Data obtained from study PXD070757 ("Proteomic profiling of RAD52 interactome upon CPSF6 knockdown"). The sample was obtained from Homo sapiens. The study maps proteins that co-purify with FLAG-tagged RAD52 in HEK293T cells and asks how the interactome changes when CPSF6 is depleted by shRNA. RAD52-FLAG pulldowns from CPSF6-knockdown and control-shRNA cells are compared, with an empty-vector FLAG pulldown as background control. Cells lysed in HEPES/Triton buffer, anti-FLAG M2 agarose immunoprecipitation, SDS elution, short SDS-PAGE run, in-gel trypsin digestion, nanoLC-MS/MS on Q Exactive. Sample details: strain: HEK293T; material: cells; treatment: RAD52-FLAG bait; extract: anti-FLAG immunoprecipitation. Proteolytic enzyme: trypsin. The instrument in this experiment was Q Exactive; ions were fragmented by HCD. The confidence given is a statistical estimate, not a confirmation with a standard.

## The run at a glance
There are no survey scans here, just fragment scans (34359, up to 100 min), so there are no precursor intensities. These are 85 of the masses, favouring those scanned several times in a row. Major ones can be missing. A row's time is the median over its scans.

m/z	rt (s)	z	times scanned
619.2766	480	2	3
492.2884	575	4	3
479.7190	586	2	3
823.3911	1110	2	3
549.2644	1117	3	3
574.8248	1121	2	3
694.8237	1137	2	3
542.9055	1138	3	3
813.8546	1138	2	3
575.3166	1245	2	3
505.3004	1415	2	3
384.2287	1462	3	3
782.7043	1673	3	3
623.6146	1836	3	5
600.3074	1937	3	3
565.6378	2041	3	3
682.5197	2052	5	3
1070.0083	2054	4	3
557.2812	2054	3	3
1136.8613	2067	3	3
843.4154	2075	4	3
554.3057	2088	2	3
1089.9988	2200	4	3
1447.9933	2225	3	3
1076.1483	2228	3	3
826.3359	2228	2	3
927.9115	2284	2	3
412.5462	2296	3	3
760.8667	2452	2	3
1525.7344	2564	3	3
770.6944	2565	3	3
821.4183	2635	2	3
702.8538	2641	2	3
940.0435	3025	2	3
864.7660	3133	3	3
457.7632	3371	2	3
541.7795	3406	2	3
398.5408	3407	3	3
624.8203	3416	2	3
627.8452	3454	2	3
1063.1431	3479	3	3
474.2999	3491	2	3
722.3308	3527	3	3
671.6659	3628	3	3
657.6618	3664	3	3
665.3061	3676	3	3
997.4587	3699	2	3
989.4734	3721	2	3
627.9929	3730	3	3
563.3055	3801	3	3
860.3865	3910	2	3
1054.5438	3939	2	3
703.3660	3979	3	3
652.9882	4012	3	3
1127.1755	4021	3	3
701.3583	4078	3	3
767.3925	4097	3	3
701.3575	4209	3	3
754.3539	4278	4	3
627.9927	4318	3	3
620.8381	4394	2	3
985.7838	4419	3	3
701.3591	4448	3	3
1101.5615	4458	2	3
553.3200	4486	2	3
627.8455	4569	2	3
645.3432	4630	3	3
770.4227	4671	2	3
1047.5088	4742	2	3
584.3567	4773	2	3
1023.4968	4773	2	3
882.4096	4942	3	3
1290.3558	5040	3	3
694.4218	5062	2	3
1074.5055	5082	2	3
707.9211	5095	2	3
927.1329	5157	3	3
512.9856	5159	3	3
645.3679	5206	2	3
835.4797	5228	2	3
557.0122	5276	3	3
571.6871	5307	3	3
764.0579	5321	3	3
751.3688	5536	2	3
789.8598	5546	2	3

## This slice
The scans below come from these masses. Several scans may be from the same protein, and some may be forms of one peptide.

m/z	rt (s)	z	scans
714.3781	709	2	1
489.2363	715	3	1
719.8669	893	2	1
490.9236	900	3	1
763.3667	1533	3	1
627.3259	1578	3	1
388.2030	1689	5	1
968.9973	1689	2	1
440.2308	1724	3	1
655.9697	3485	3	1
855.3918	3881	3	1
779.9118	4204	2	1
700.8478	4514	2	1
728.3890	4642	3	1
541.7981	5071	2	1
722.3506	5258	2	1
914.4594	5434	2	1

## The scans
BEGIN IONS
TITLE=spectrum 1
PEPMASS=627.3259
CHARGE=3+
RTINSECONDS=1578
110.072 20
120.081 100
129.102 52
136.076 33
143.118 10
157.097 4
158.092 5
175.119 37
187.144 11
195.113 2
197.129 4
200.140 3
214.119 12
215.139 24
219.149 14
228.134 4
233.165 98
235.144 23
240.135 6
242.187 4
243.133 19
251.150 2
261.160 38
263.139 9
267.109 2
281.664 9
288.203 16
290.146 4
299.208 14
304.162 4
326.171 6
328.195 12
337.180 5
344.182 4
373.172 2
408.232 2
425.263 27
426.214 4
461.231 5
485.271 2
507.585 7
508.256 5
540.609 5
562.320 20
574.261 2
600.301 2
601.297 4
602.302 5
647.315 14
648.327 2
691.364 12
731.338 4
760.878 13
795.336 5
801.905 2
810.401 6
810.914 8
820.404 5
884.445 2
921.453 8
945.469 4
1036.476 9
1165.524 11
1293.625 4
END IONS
Interpretation: IFVGGIKEDTEEHHLR
Match probability: 50%
Close rivals: LFVGGIKEDTEEHHLR (50%)
Source protein: Heterogeneous nuclear ribonucleoprotein A1 (HNRNPA1, P09651) (or a close relative)
Peaks accounted for, assuming the first: 120.081 is Imm-F, 233.165 is a(2), 129.102 is internal VG-CO, 261.160 is b(2), 175.119 is y(1), 425.263 is y(3), 562.320 is y(4), 110.072 is Imm-H, 288.203 is y(2), 647.315 is y(10)++, 299.208 is internal GIK, 760.878 is y(13)++, 214.119 is internal VGG, 691.364 is y(5), 1165.524 is y(9), 1036.476 is y(8), 281.664 is y(4)++, 921.453 is y(7), 507.585 is y(13)+++, 337.180 is y(5)-H2O++, 540.609 is y(14)+++, 461.231 is y(7)++, 820.404 is y(6), 158.092 is y(1)-NH3, 242.187 is internal IK, 228.134 is internal GGI, 1293.625 is y(10), 157.097 is internal VG, 574.261 is y(9)-H2O++, 251.150 is internal HL, 267.109 is internal EH, 408.232 is y(3)-NH3, 801.905 is y(14)-NH3++, 373.172 is internal KED

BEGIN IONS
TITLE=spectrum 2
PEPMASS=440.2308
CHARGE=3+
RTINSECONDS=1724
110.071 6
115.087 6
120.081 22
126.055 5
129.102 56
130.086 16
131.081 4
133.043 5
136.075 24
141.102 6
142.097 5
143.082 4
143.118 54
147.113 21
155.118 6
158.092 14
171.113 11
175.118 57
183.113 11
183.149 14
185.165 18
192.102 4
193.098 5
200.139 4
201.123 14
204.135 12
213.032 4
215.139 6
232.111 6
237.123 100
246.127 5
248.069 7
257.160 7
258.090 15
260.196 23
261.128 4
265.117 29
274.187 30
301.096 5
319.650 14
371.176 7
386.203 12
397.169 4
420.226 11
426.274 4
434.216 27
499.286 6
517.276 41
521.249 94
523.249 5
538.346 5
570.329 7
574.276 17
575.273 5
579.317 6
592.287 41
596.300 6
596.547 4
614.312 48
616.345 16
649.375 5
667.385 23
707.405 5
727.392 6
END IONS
Interpretation: KAEGLDLASC[Carbamidomethyl]VR
Match probability: 99%
Close rivals: none in contention
Source protein: ATP-dependent RNA helicase DDX55 (DDX55, Q8NHQ9)
Peaks accounted for: 521.249 is y(4), 175.118 is y(1), 614.312 is b(6), 592.287 is y(5), 274.187 is y(2), 434.216 is y(3), 574.276 is y(5)-H2O, 158.092 is y(1)-NH3, 386.203 is b(4), 183.113 is b(2)-NH3, 257.160 is y(2)-NH3, 499.286 is b(5), 727.392 is b(7), 596.300 is b(6)-H2O, 133.043 is Imm-C(cam), 523.249 is b(10)++, 261.128 is y(4)++, 200.139 is b(2)

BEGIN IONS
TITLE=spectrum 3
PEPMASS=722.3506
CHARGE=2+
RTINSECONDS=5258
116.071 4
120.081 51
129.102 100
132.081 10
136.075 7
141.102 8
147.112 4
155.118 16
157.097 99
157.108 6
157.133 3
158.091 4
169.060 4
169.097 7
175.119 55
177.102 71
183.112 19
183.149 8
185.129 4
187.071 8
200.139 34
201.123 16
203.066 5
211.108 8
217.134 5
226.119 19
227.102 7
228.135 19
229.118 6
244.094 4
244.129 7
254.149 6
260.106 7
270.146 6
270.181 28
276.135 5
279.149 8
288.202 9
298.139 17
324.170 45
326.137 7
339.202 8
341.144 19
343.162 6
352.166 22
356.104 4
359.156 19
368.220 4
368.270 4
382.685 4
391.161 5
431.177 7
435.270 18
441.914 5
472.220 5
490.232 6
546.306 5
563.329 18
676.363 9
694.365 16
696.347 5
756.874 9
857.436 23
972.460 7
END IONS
Interpretation: [Carbamyl]-LSDLDYMQFIR
Match probability: 90%
Close rivals: none in contention
Source protein: Small ribosomal subunit protein uS9m (MRPS9, P82933)
Peaks accounted for: 129.102 is a(1), 157.097 is b(1), 175.119 is y(1), 120.081 is Imm-F, 857.436 is y(6), 226.119 is b(2)-H2O, 341.144 is b(3)-H2O, 359.156 is b(3), 435.270 is y(3), 563.329 is y(4), 201.123 is internal DL-CO, 694.365 is y(5), 288.202 is y(2), 431.177 is internal SDLD, 260.106 is internal MQ, 972.460 is y(7), 136.075 is Imm-Y, 244.129 is b(2), 157.108 is y(1)-H2O, 229.118 is internal DL, 203.066 is internal SD, 546.306 is y(4)-NH3, 276.135 is internal QF, 158.091 is y(1)-NH3

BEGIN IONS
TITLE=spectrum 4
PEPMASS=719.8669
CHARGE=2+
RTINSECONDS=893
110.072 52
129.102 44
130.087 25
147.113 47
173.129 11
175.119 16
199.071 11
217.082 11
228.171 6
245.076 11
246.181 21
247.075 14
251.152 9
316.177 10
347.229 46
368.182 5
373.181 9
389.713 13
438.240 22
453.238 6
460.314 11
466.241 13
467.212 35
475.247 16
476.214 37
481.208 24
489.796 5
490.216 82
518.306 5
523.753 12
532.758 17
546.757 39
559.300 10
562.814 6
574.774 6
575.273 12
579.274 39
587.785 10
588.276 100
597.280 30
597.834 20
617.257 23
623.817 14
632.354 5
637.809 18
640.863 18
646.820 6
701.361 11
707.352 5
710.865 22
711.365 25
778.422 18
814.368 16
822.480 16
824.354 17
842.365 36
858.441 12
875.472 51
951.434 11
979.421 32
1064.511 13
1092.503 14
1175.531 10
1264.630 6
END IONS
Interpretation: EDSQ[Deamidated]RPGAHLTVK
Match probability: 98%
Close rivals: none in contention
Source protein: Heterogeneous nuclear ribonucleoprotein A1 (HNRNPA1, P09651) (or a close relative)
Peaks accounted for: 588.276 is b(11)-H2O++, 490.216 is b(9)++, 110.072 is Imm-H, 147.113 is y(1), 347.229 is y(3), 129.102 is y(1)-H2O, 546.757 is b(10)++, 842.365 is b(8), 979.421 is b(9), 597.280 is b(11)++, 130.087 is y(1)-NH3, 711.365 is precursor-H2O++ M+1, 481.208 is b(9)-H2O++, 617.257 is b(5), 710.865 is precursor-H2O++, 246.181 is y(2), 597.834 is y(11)++, 637.809 is b(12)-H2O++, 824.354 is b(8)-H2O, 814.368 is a(8), 822.480 is y(8), 1092.503 is b(10), 1064.511 is a(10), 460.314 is y(4), 217.082 is a(2), 245.076 is b(2), 951.434 is a(9), 1175.531 is b(11)-H2O, 251.152 is internal HL, 373.181 is internal SQ[Deamidated]R, 228.171 is y(2)-H2O, 646.820 is b(12)++, 489.796 is y(9)++

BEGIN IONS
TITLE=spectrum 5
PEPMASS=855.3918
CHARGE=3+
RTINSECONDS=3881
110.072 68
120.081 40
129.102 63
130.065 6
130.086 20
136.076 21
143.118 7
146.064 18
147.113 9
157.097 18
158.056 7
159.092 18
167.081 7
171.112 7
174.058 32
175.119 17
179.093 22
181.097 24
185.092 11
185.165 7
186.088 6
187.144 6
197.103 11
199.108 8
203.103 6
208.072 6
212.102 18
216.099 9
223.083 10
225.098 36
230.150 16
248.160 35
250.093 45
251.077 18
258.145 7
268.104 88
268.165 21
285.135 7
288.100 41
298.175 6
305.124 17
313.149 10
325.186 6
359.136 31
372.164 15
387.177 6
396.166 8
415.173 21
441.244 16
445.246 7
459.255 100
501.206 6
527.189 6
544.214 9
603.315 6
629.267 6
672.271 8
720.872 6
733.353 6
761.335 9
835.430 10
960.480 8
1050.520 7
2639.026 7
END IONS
Interpretation: [Carbamyl]-SHFEQWGTLTDC[Carbamidomethyl]VVMRDPNTK
Match probability: 40%
Close rivals: none in contention
Source protein: Heterogeneous nuclear ribonucleoprotein A1 (HNRNPA1, P09651) (or a close relative), if the peptide is right
Peaks accounted for: 459.255 is y(4), 268.104 is b(2), 110.072 is Imm-H, 129.102 is y(1)-H2O, 250.093 is b(2)-H2O, 120.081 is Imm-F, 248.160 is y(2), 415.173 is b(3), 130.086 is y(1)-NH3, 212.102 is internal PN, 159.092 is Imm-W, 230.150 is y(2)-H2O, 441.244 is y(4)-H2O, 372.164 is internal QWG, 313.149 is internal PNT, 544.214 is b(4), 216.099 is internal NT, 147.113 is y(1), 672.271 is b(5), 960.480 is y(8), 285.135 is internal HF, 501.206 is internal EQWG, 387.177 is a(3)

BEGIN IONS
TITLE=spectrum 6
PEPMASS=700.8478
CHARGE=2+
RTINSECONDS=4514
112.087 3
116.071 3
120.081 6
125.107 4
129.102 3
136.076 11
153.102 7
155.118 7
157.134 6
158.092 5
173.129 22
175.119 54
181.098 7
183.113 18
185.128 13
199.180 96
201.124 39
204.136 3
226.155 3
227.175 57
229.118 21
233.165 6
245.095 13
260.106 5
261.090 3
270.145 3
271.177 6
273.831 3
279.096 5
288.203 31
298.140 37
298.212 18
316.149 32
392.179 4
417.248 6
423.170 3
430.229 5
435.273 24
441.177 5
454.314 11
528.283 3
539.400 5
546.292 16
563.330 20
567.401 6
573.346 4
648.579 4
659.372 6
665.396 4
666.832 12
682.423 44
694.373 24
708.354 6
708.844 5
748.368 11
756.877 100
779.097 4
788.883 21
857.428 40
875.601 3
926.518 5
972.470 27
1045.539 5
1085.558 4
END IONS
Relative to scan 3, the neutral mass is about 43.01 Da lighter. Shared peaks include scan 3's y(1), y(2), y(3), y(4), y(5), y(6) and y(7). Shifted by that mass: that scan's b(2) to 201.124, b(3) to 316.149.
Interpretation: LSDLDYMQFIR
Match probability: 99%
Close rivals: none in contention
Source protein: Small ribosomal subunit protein uS9m (MRPS9, P82933)
Peaks accounted for: 175.119 is y(1), 857.428 is y(6), 201.124 is b(2), 298.140 is b(3)-H2O, 316.149 is b(3), 288.203 is y(2), 972.470 is y(7), 435.273 is y(3), 694.373 is y(5), 173.129 is a(2), 229.118 is internal DL, 563.330 is y(4), 183.113 is b(2)-H2O, 136.076 is Imm-Y, 271.177 is y(2)-NH3, 120.081 is Imm-F, 279.096 is internal DY, 158.092 is y(1)-NH3, 260.106 is internal MQ, 1085.558 is y(8), 392.179 is internal LDY, 423.170 is internal YMQ, 112.087 is Imm-R-NH3

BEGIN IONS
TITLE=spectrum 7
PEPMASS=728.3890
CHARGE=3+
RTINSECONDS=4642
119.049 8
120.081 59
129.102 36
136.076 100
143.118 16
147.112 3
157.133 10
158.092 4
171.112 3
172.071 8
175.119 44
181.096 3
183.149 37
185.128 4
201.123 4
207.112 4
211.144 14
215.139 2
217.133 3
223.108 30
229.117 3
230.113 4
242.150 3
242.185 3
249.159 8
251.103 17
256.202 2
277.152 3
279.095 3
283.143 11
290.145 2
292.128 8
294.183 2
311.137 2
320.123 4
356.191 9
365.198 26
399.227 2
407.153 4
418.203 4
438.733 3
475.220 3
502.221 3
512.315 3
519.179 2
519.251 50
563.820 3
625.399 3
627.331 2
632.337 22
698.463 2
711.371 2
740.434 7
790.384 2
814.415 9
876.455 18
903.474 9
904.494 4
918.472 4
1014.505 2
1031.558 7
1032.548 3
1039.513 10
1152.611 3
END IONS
Interpretation: IKVNGIDYQLYFPITQDR
Match probability: 99%
Close rivals: none in contention
Source protein: Small ribosomal subunit protein uS9m (MRPS9, P82933)
Peaks accounted for: 136.076 is Imm-Y, 120.081 is Imm-F, 519.251 is y(4), 175.119 is y(1), 183.149 is internal PI-CO, 365.198 is y(6)++, 632.337 is y(5), 876.455 is y(7), 251.103 is internal DY-CO, 143.118 is internal GI-CO, 211.144 is internal PI, 283.143 is internal YF-CO, 1039.513 is y(8), 356.191 is y(6)-H2O++, 292.128 is internal YQ, 172.071 is internal NG, 740.434 is b(7), 1031.558 is b(9), 407.153 is internal DYQ, 418.203 is y(3), 201.123 is internal ID-CO, 158.092 is y(1)-NH3, 230.113 is internal TQ, 502.221 is y(4)-NH3, 242.185 is b(2), 512.315 is b(5), 229.117 is internal ID, 625.399 is b(6), 279.095 is internal DY, 242.150 is internal QL, 171.112 is internal GI, 438.733 is y(7)++, 563.820 is b(10)-H2O++, 1152.611 is y(9), 215.139 is internal IT, 311.137 is internal YF, 711.371 is y(6)-H2O, 290.145 is y(2)

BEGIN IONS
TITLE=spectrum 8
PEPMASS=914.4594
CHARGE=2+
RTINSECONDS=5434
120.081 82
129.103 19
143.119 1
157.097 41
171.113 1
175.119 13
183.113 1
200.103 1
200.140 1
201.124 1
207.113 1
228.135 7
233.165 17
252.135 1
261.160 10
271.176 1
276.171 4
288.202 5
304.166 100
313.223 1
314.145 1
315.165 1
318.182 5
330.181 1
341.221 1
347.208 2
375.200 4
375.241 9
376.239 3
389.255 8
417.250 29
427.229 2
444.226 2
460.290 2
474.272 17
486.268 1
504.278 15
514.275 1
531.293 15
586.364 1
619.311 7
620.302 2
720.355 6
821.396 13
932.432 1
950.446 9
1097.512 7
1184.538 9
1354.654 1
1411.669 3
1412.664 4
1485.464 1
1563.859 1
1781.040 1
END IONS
Interpretation: [Carbamyl]-LFIGGLSFETTDESLR
Match probability: 90%
Close rivals: none in contention
Source protein: Heterogeneous nuclear ribonucleoprotein A1 (HNRNPA1, P09651) (or a close relative)
Peaks accounted for: 304.166 is b(2), 120.081 is Imm-F, 157.097 is b(1), 417.250 is b(3), 129.103 is a(1), 233.165 is internal FI-CO, 474.272 is b(4), 504.278 is y(4), 531.293 is b(5), 821.396 is y(7), 175.119 is y(1), 261.160 is internal FI, 950.446 is y(8), 375.241 is y(3), 1184.538 is y(10), 389.255 is a(3), 1097.512 is y(9), 228.135 is internal IGG, 619.311 is y(5), 720.355 is y(6), 318.182 is internal FIG, 288.202 is y(2), 375.200 is internal FIGG, 276.171 is a(2), 1412.664 is y(13) M+1, 1411.669 is y(13), 1354.654 is y(12), 171.113 is internal IG, 315.165 is internal GGLS, 486.268 is y(4)-H2O, 183.113 is internal LS-H2O, 932.432 is y(8)-H2O, 271.176 is y(2)-NH3, 143.119 is internal IG-CO, 201.124 is internal LS, 341.221 is internal IGGL

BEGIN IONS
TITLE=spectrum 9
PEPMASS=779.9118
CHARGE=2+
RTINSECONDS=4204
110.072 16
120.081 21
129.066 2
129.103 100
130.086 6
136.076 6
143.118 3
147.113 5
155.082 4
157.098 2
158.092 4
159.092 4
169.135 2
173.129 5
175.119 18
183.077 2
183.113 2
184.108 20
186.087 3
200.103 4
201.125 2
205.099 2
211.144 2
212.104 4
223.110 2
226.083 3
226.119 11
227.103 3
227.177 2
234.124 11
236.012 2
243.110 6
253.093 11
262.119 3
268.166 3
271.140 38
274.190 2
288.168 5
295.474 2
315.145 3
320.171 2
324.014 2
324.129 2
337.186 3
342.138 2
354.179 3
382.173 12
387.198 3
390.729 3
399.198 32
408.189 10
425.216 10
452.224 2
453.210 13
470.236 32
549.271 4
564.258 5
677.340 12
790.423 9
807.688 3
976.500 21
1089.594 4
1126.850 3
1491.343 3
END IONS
Interpretation: [Carbamidomethyl]-VNQAIWLLC[Carbamidomethyl]TGAR
Match probability: 85%
Close rivals: none in contention
Source protein: Small ribosomal subunit protein uS7 (RPS5, P46782)
Peaks accounted for: 129.103 is a(1), 271.140 is b(2), 470.236 is b(4), 399.198 is b(3), 976.500 is y(8), 175.119 is y(1), 453.210 is b(4)-NH3, 677.340 is y(6), 382.173 is b(3)-NH3, 790.423 is y(7), 243.110 is internal NQ, 564.258 is y(5), 159.092 is Imm-W, 200.103 is internal QA, 1089.594 is y(9), 158.092 is y(1)-NH3, 387.198 is y(4)-NH3, 452.224 is b(4)-H2O, 227.177 is internal LL, 129.066 is internal GA, 157.098 is b(1)

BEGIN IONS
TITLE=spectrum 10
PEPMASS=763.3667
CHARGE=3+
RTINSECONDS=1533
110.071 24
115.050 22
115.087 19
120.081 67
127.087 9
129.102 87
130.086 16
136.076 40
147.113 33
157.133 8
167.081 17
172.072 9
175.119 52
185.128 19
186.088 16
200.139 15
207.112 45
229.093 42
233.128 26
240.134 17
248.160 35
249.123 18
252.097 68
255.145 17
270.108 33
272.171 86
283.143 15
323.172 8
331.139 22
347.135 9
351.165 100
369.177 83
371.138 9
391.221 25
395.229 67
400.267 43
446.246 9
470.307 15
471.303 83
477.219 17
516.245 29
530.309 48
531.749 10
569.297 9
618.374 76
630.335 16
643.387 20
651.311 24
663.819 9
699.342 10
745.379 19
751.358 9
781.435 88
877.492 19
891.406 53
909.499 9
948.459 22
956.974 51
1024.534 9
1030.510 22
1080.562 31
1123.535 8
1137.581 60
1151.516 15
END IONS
Interpretation: GGNFGGR[Methyl]SSGPYGGGGQYFAKPR
Match probability: 80%
Close rivals: none in contention
Source protein: Heterogeneous nuclear ribonucleoprotein A1 (HNRNPA1, P09651), if the peptide is right
Peaks accounted for: 781.435 is y(6), 272.171 is y(2), 471.303 is y(4), 618.374 is y(5), 120.081 is Imm-F, 1137.581 is y(11), 891.406 is b(10), 175.119 is y(1), 956.974 is y(19)++, 400.267 is y(3), 229.093 is b(3), 136.076 is Imm-Y, 1080.562 is y(10), 391.221 is y(6)++, 1030.510 is y(20)++, 115.050 is b(2), 948.459 is y(19)-NH3++, 255.145 is y(2)-NH3, 186.088 is internal GQ, 200.139 is internal AK, 1151.516 is b(12), 569.297 is y(11)++, 172.072 is internal GN, 909.499 is y(7), 1123.535 is a(12)

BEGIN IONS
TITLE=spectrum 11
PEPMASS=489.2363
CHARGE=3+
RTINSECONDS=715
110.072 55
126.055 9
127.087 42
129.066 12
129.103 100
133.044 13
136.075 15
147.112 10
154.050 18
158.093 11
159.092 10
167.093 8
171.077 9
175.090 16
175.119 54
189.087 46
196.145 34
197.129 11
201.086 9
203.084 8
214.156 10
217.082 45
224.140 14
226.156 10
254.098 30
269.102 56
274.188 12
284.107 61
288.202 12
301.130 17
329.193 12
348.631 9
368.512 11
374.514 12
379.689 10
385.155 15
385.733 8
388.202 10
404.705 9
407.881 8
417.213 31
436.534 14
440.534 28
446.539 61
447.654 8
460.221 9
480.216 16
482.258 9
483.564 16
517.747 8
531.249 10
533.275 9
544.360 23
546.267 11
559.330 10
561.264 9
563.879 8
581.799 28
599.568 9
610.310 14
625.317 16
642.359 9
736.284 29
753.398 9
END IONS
Interpretation: SESPKEPEQLRK with a calcium ion in place of two protons (+37.947 Da) (unlocalised)
Match probability: 90%
Close rivals: none in contention
Source protein: Heterogeneous nuclear ribonucleoprotein A1 (HNRNPA1, P09651) (or a close relative)
Peaks accounted for: 129.103 is y(1)-H2O, 189.087 is a(2), 217.082 is b(2), 417.213 is y(10)+++, 581.799 is y(9)++, 544.360 is y(4), 625.317 is y(10)++, 483.564 is precursor-NH3+++, 388.202 is y(9)+++, 147.112 is y(1), 533.275 is y(8)++, 460.221 is y(7)-H2O++, 348.631 is b(6)++, 385.733 is y(6)++

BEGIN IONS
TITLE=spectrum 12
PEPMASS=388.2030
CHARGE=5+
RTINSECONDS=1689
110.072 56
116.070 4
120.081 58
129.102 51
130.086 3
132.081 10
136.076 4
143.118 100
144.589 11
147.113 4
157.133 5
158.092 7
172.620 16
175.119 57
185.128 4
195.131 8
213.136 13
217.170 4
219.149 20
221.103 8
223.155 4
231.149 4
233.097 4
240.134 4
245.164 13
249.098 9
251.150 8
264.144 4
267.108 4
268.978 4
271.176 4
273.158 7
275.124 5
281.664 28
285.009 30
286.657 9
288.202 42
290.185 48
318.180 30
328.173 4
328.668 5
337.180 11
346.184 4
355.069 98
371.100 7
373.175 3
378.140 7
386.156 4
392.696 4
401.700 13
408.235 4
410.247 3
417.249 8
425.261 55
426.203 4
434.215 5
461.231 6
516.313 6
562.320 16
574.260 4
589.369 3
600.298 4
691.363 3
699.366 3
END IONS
Interpretation: [Carbamidomethyl]-IFVGGIKEDTEEHHLR
Match probability: 35%
Close rivals: [Carbamidomethyl]-LFVGGIKEDTEEHHLR (35%)
Source protein: Heterogeneous nuclear ribonucleoprotein A1 (HNRNPA1, P09651) (or a close relative), if the peptide is right
Peaks accounted for, assuming the first: 143.118 is a(1), 120.081 is Imm-F, 175.119 is y(1), 110.072 is Imm-H, 425.261 is y(3), 290.185 is a(2), 288.202 is y(2), 318.180 is b(2), 281.664 is y(4)++, 562.320 is y(4), 213.136 is y(3)++, 401.700 is y(6)-H2O++, 337.180 is y(5)-H2O++, 249.098 is internal EH-H2O, 251.150 is internal HL, 417.249 is b(3), 158.092 is y(1)-NH3, 461.231 is y(7)++, 275.124 is internal HH, 271.176 is y(2)-NH3, 346.184 is y(5)++, 574.260 is y(9)-H2O++, 267.108 is internal EH, 223.155 is internal HL-CO, 408.235 is y(3)-NH3, 691.363 is y(5)

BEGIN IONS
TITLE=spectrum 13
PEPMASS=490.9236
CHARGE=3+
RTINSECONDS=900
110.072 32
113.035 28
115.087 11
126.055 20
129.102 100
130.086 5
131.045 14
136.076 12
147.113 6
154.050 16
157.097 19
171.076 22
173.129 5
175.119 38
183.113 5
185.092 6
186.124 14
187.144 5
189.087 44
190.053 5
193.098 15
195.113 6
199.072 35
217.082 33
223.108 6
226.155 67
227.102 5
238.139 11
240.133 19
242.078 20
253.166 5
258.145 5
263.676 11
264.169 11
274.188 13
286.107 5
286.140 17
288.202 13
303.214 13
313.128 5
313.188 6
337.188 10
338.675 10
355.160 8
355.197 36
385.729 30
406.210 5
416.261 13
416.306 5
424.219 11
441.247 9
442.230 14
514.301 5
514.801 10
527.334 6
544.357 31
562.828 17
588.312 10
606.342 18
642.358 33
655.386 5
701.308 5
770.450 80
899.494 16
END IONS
Relative to scan 11, this peptide measures about 5.06 Da heavier. Recurring here: scan 11's y(1), y(4) and y(6)++.
Interpretation: [Carbamyl]-SESPKEPEQLRK
Match probability: 90%
Close rivals: none in contention
Source protein: Heterogeneous nuclear ribonucleoprotein A1 (HNRNPA1, P09651) (or a close relative)
Peaks accounted for: 129.102 is y(1)-H2O, 770.450 is y(6), 355.197 is internal PKE, 544.357 is y(4), 385.729 is y(6)++, 242.078 is b(2)-H2O, 606.342 is y(10)++, 562.828 is y(9)++, 899.494 is y(7), 131.045 is b(1), 442.230 is internal ESPK, 303.214 is y(2), 264.169 is y(4)-NH3++, 337.188 is internal PKE-H2O, 441.247 is y(7)-H2O++, 355.160 is internal PEQ, 313.188 is internal SPK, 527.334 is y(4)-NH3, 147.113 is y(1), 655.386 is y(5)-H2O, 514.301 is y(8)++, 416.306 is y(3), 701.308 is b(6), 130.086 is y(1)-NH3

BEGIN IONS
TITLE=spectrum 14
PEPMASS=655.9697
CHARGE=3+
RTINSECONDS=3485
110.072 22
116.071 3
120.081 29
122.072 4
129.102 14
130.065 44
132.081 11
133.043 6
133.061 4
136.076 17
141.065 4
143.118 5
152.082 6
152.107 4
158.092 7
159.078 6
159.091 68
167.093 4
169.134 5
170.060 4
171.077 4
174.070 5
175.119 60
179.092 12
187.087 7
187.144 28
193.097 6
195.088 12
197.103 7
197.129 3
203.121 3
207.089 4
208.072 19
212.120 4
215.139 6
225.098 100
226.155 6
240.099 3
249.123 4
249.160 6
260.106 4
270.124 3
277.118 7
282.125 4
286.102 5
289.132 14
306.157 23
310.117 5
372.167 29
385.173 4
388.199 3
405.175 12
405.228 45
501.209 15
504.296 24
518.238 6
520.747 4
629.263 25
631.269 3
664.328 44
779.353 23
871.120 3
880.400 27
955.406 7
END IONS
Interpretation: SHFEQWGTLTDC[Carbamidomethyl]VVMR
Match probability: 99%
Close rivals: none in contention
Source protein: Heterogeneous nuclear ribonucleoprotein A1 (HNRNPA1, P09651) (or a close relative)
Peaks accounted for: 225.098 is b(2), 159.091 is Imm-W, 175.119 is y(1), 405.228 is y(3), 664.328 is y(5), 120.081 is Imm-F, 372.167 is b(3), 187.144 is internal TL-CO, 880.400 is y(7), 629.263 is b(5), 504.296 is y(4), 306.157 is y(2), 779.353 is y(6), 110.072 is Imm-H, 501.209 is b(4), 289.132 is y(2)-NH3, 405.175 is internal FEQ, 197.103 is a(2), 277.118 is internal FE, 955.406 is b(8)-H2O, 158.092 is y(1)-NH3, 133.043 is Imm-C(cam), 215.139 is internal TL, 159.078 is internal GT, 260.106 is internal C[Carbamidomethyl]V, 207.089 is b(2)-H2O, 249.123 is internal FE-CO, 141.065 is internal GT-H2O, 197.129 is internal TL-H2O, 388.199 is y(3)-NH3

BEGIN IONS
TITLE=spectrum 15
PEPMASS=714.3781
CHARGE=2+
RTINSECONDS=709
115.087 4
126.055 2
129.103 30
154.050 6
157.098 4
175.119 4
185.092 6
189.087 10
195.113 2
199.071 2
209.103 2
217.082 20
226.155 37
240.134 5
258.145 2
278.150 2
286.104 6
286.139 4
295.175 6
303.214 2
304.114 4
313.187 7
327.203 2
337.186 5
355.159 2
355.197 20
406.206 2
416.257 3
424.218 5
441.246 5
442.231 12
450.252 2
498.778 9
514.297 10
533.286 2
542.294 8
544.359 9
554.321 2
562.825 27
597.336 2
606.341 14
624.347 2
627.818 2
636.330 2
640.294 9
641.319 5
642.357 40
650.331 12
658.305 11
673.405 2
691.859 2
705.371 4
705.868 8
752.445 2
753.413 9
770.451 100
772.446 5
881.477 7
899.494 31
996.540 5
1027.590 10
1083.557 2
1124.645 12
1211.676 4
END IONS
Against scan 11, the neutral mass is about 37.95 Da lighter. Recurring here: scan 11's b(2) and y(4). Moved by the same mass, divided by the ion's charge: scan 11's y(8)++ to 514.297, y(9)++ to 562.825, y(10)++ to 606.341.
Interpretation: SESPKEPEQLRK
Match probability: 99%
Close rivals: none in contention
Source protein: Heterogeneous nuclear ribonucleoprotein A1 (HNRNPA1, P09651) (or a close relative)
Peaks accounted for: 770.451 is y(6), 226.155 is internal PK, 899.494 is y(7), 129.103 is y(1)-H2O, 562.825 is y(9)++, 355.197 is internal PKE, 217.082 is b(2), 606.341 is y(10)++, 442.231 is internal ESPK, 1124.645 is y(9), 658.305 is b(6), 189.087 is a(2), 514.297 is y(8)++, 1027.590 is y(8), 544.359 is y(4), 640.294 is b(6)-H2O, 705.868 is precursor-NH3++, 313.187 is internal SPK, 881.477 is y(7)-H2O, 286.104 is b(3)-H2O, 185.092 is internal SP, 295.175 is internal SPK-H2O, 337.186 is internal PKE-H2O, 240.134 is internal KE-H2O, 641.319 is b(11)++, 441.246 is y(7)-H2O++, 705.371 is precursor-H2O++, 304.114 is b(3), 1211.676 is y(10), 157.098 is internal SP-CO, 752.445 is y(6)-H2O, 258.145 is internal KE, 624.347 is internal PEQLR, 673.405 is y(5), 597.336 is y(10)-H2O++, 355.159 is internal PEQ, 450.252 is y(7)++, 303.214 is y(2), 199.071 is b(2)-H2O

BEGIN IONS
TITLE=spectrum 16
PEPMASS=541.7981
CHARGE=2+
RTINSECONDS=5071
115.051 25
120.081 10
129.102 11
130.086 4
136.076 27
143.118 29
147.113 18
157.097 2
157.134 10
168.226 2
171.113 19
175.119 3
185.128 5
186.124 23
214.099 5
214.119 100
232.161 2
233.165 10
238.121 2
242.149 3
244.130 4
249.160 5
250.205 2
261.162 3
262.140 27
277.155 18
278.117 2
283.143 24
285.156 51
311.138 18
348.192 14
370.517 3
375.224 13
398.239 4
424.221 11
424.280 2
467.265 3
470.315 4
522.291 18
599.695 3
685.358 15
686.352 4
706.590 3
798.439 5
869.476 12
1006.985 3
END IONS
Interpretation: [Carbamyl]-AVALYFIDK
Match probability: 90%
Close rivals: none in contention
Source protein: DNA topoisomerase 1 (TOP1, P11387) (or a close relative)
Peaks accounted for: 214.119 is b(2), 285.156 is b(3), 143.118 is internal VA-CO, 262.140 is y(2), 136.076 is Imm-Y, 115.051 is b(1), 283.143 is internal YF-CO, 186.124 is a(2), 171.113 is internal VA, 147.113 is y(1), 522.291 is y(4), 311.138 is internal YF, 277.155 is internal LY, 685.358 is y(5), 348.192 is internal ALY, 375.224 is y(3), 869.476 is y(7), 129.102 is y(1)-H2O, 424.221 is internal LYF, 120.081 is Imm-F, 233.165 is internal FI-CO, 157.134 is internal AL-CO, 249.160 is internal LY-CO, 185.128 is internal AL, 798.439 is y(6), 130.086 is y(1)-NH3, 244.130 is y(2)-H2O, 398.239 is b(4), 261.162 is internal FI

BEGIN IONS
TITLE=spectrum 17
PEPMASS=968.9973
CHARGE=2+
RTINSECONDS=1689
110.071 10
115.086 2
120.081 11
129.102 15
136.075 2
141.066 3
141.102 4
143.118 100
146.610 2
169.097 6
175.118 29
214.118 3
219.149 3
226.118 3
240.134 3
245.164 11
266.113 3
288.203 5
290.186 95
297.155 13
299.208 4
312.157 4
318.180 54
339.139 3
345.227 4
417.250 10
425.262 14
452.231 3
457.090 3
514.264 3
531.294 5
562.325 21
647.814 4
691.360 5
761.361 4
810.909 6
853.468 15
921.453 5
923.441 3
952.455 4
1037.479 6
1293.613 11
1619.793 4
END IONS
Interpretation: [Carbamidomethyl]-IFVGGIKEDTEEHHLR
Match probability: 35%
Close rivals: [Carbamidomethyl]-LFVGGIKEDTEEHHLR (35%)
Source protein: Heterogeneous nuclear ribonucleoprotein A1 (HNRNPA1, P09651) (or a close relative), if the peptide is right
Peaks accounted for, assuming the first: 143.118 is a(1), 290.186 is a(2), 318.180 is b(2), 175.118 is y(1), 562.325 is y(4), 425.262 is y(3), 1293.613 is y(10), 120.081 is Imm-F, 417.250 is b(3), 110.071 is Imm-H, 691.360 is y(5), 921.453 is y(7), 531.294 is b(5), 288.203 is y(2), 1619.793 is y(14), 299.208 is internal GIK, 214.118 is internal VGG

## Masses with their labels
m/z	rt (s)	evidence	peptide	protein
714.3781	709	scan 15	SESPKEPEQLRK	HNRNPA1 (or a close relative)
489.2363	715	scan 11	SESPKEPEQLRK + a calcium ion in place of two protons (+37.947 Da) (site open)	HNRNPA1 (or a close relative)
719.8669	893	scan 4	EDSQ[Deamidated]RPGAHLTVK	HNRNPA1 (or a close relative)
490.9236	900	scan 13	[Carbamyl]-SESPKEPEQLRK	HNRNPA1 (or a close relative)
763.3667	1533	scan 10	GGNFGGR[Methyl]SSGPYGGGGQYFAKPR (uncertain)	HNRNPA1, if the peptide is right
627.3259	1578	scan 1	IFVGGIKEDTEEHHLR (I or L uncertain)	HNRNPA1 (or a close relative)
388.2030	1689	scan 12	[Carbamidomethyl]-IFVGGIKEDTEEHHLR (only a guess)	HNRNPA1 (or a close relative), if the peptide is right
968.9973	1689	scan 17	[Carbamidomethyl]-IFVGGIKEDTEEHHLR (only a guess)	HNRNPA1 (or a close relative), if the peptide is right
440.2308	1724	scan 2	KAEGLDLASC[Carbamidomethyl]VR	DDX55
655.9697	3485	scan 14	SHFEQWGTLTDC[Carbamidomethyl]VVMR	HNRNPA1 (or a close relative)
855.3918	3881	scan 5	[Carbamyl]-SHFEQWGTLTDC[Carbamidomethyl]VVMRDPNTK (only a guess)	HNRNPA1 (or a close relative), if the peptide is right
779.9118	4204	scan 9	[Carbamidomethyl]-VNQAIWLLC[Carbamidomethyl]TGAR	RPS5
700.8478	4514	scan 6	LSDLDYMQFIR	MRPS9
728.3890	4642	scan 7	IKVNGIDYQLYFPITQDR	MRPS9
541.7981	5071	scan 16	[Carbamyl]-AVALYFIDK	TOP1 (or a close relative)
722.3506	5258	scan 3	[Carbamyl]-LSDLDYMQFIR	MRPS9
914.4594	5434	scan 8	[Carbamyl]-LFIGGLSFETTDESLR	HNRNPA1 (or a close relative)

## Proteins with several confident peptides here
- Scans 1, 4, 8, 11, 13, 14 and 15: 5 peptides of Heterogeneous nuclear ribonucleoprotein A1 (HNRNPA1, P09651). These scans cover residues 4-47, 93-105 and 107-122 of its 372 residues. Each could also come from a close relative. Scans 5, 10, 12 and 17 may belong here too.
- Scans 3, 6 and 7: 2 peptides of Small ribosomal subunit protein uS9m (MRPS9, P82933). These scans cover residues 213-223 and 293-310 of its 396 residues.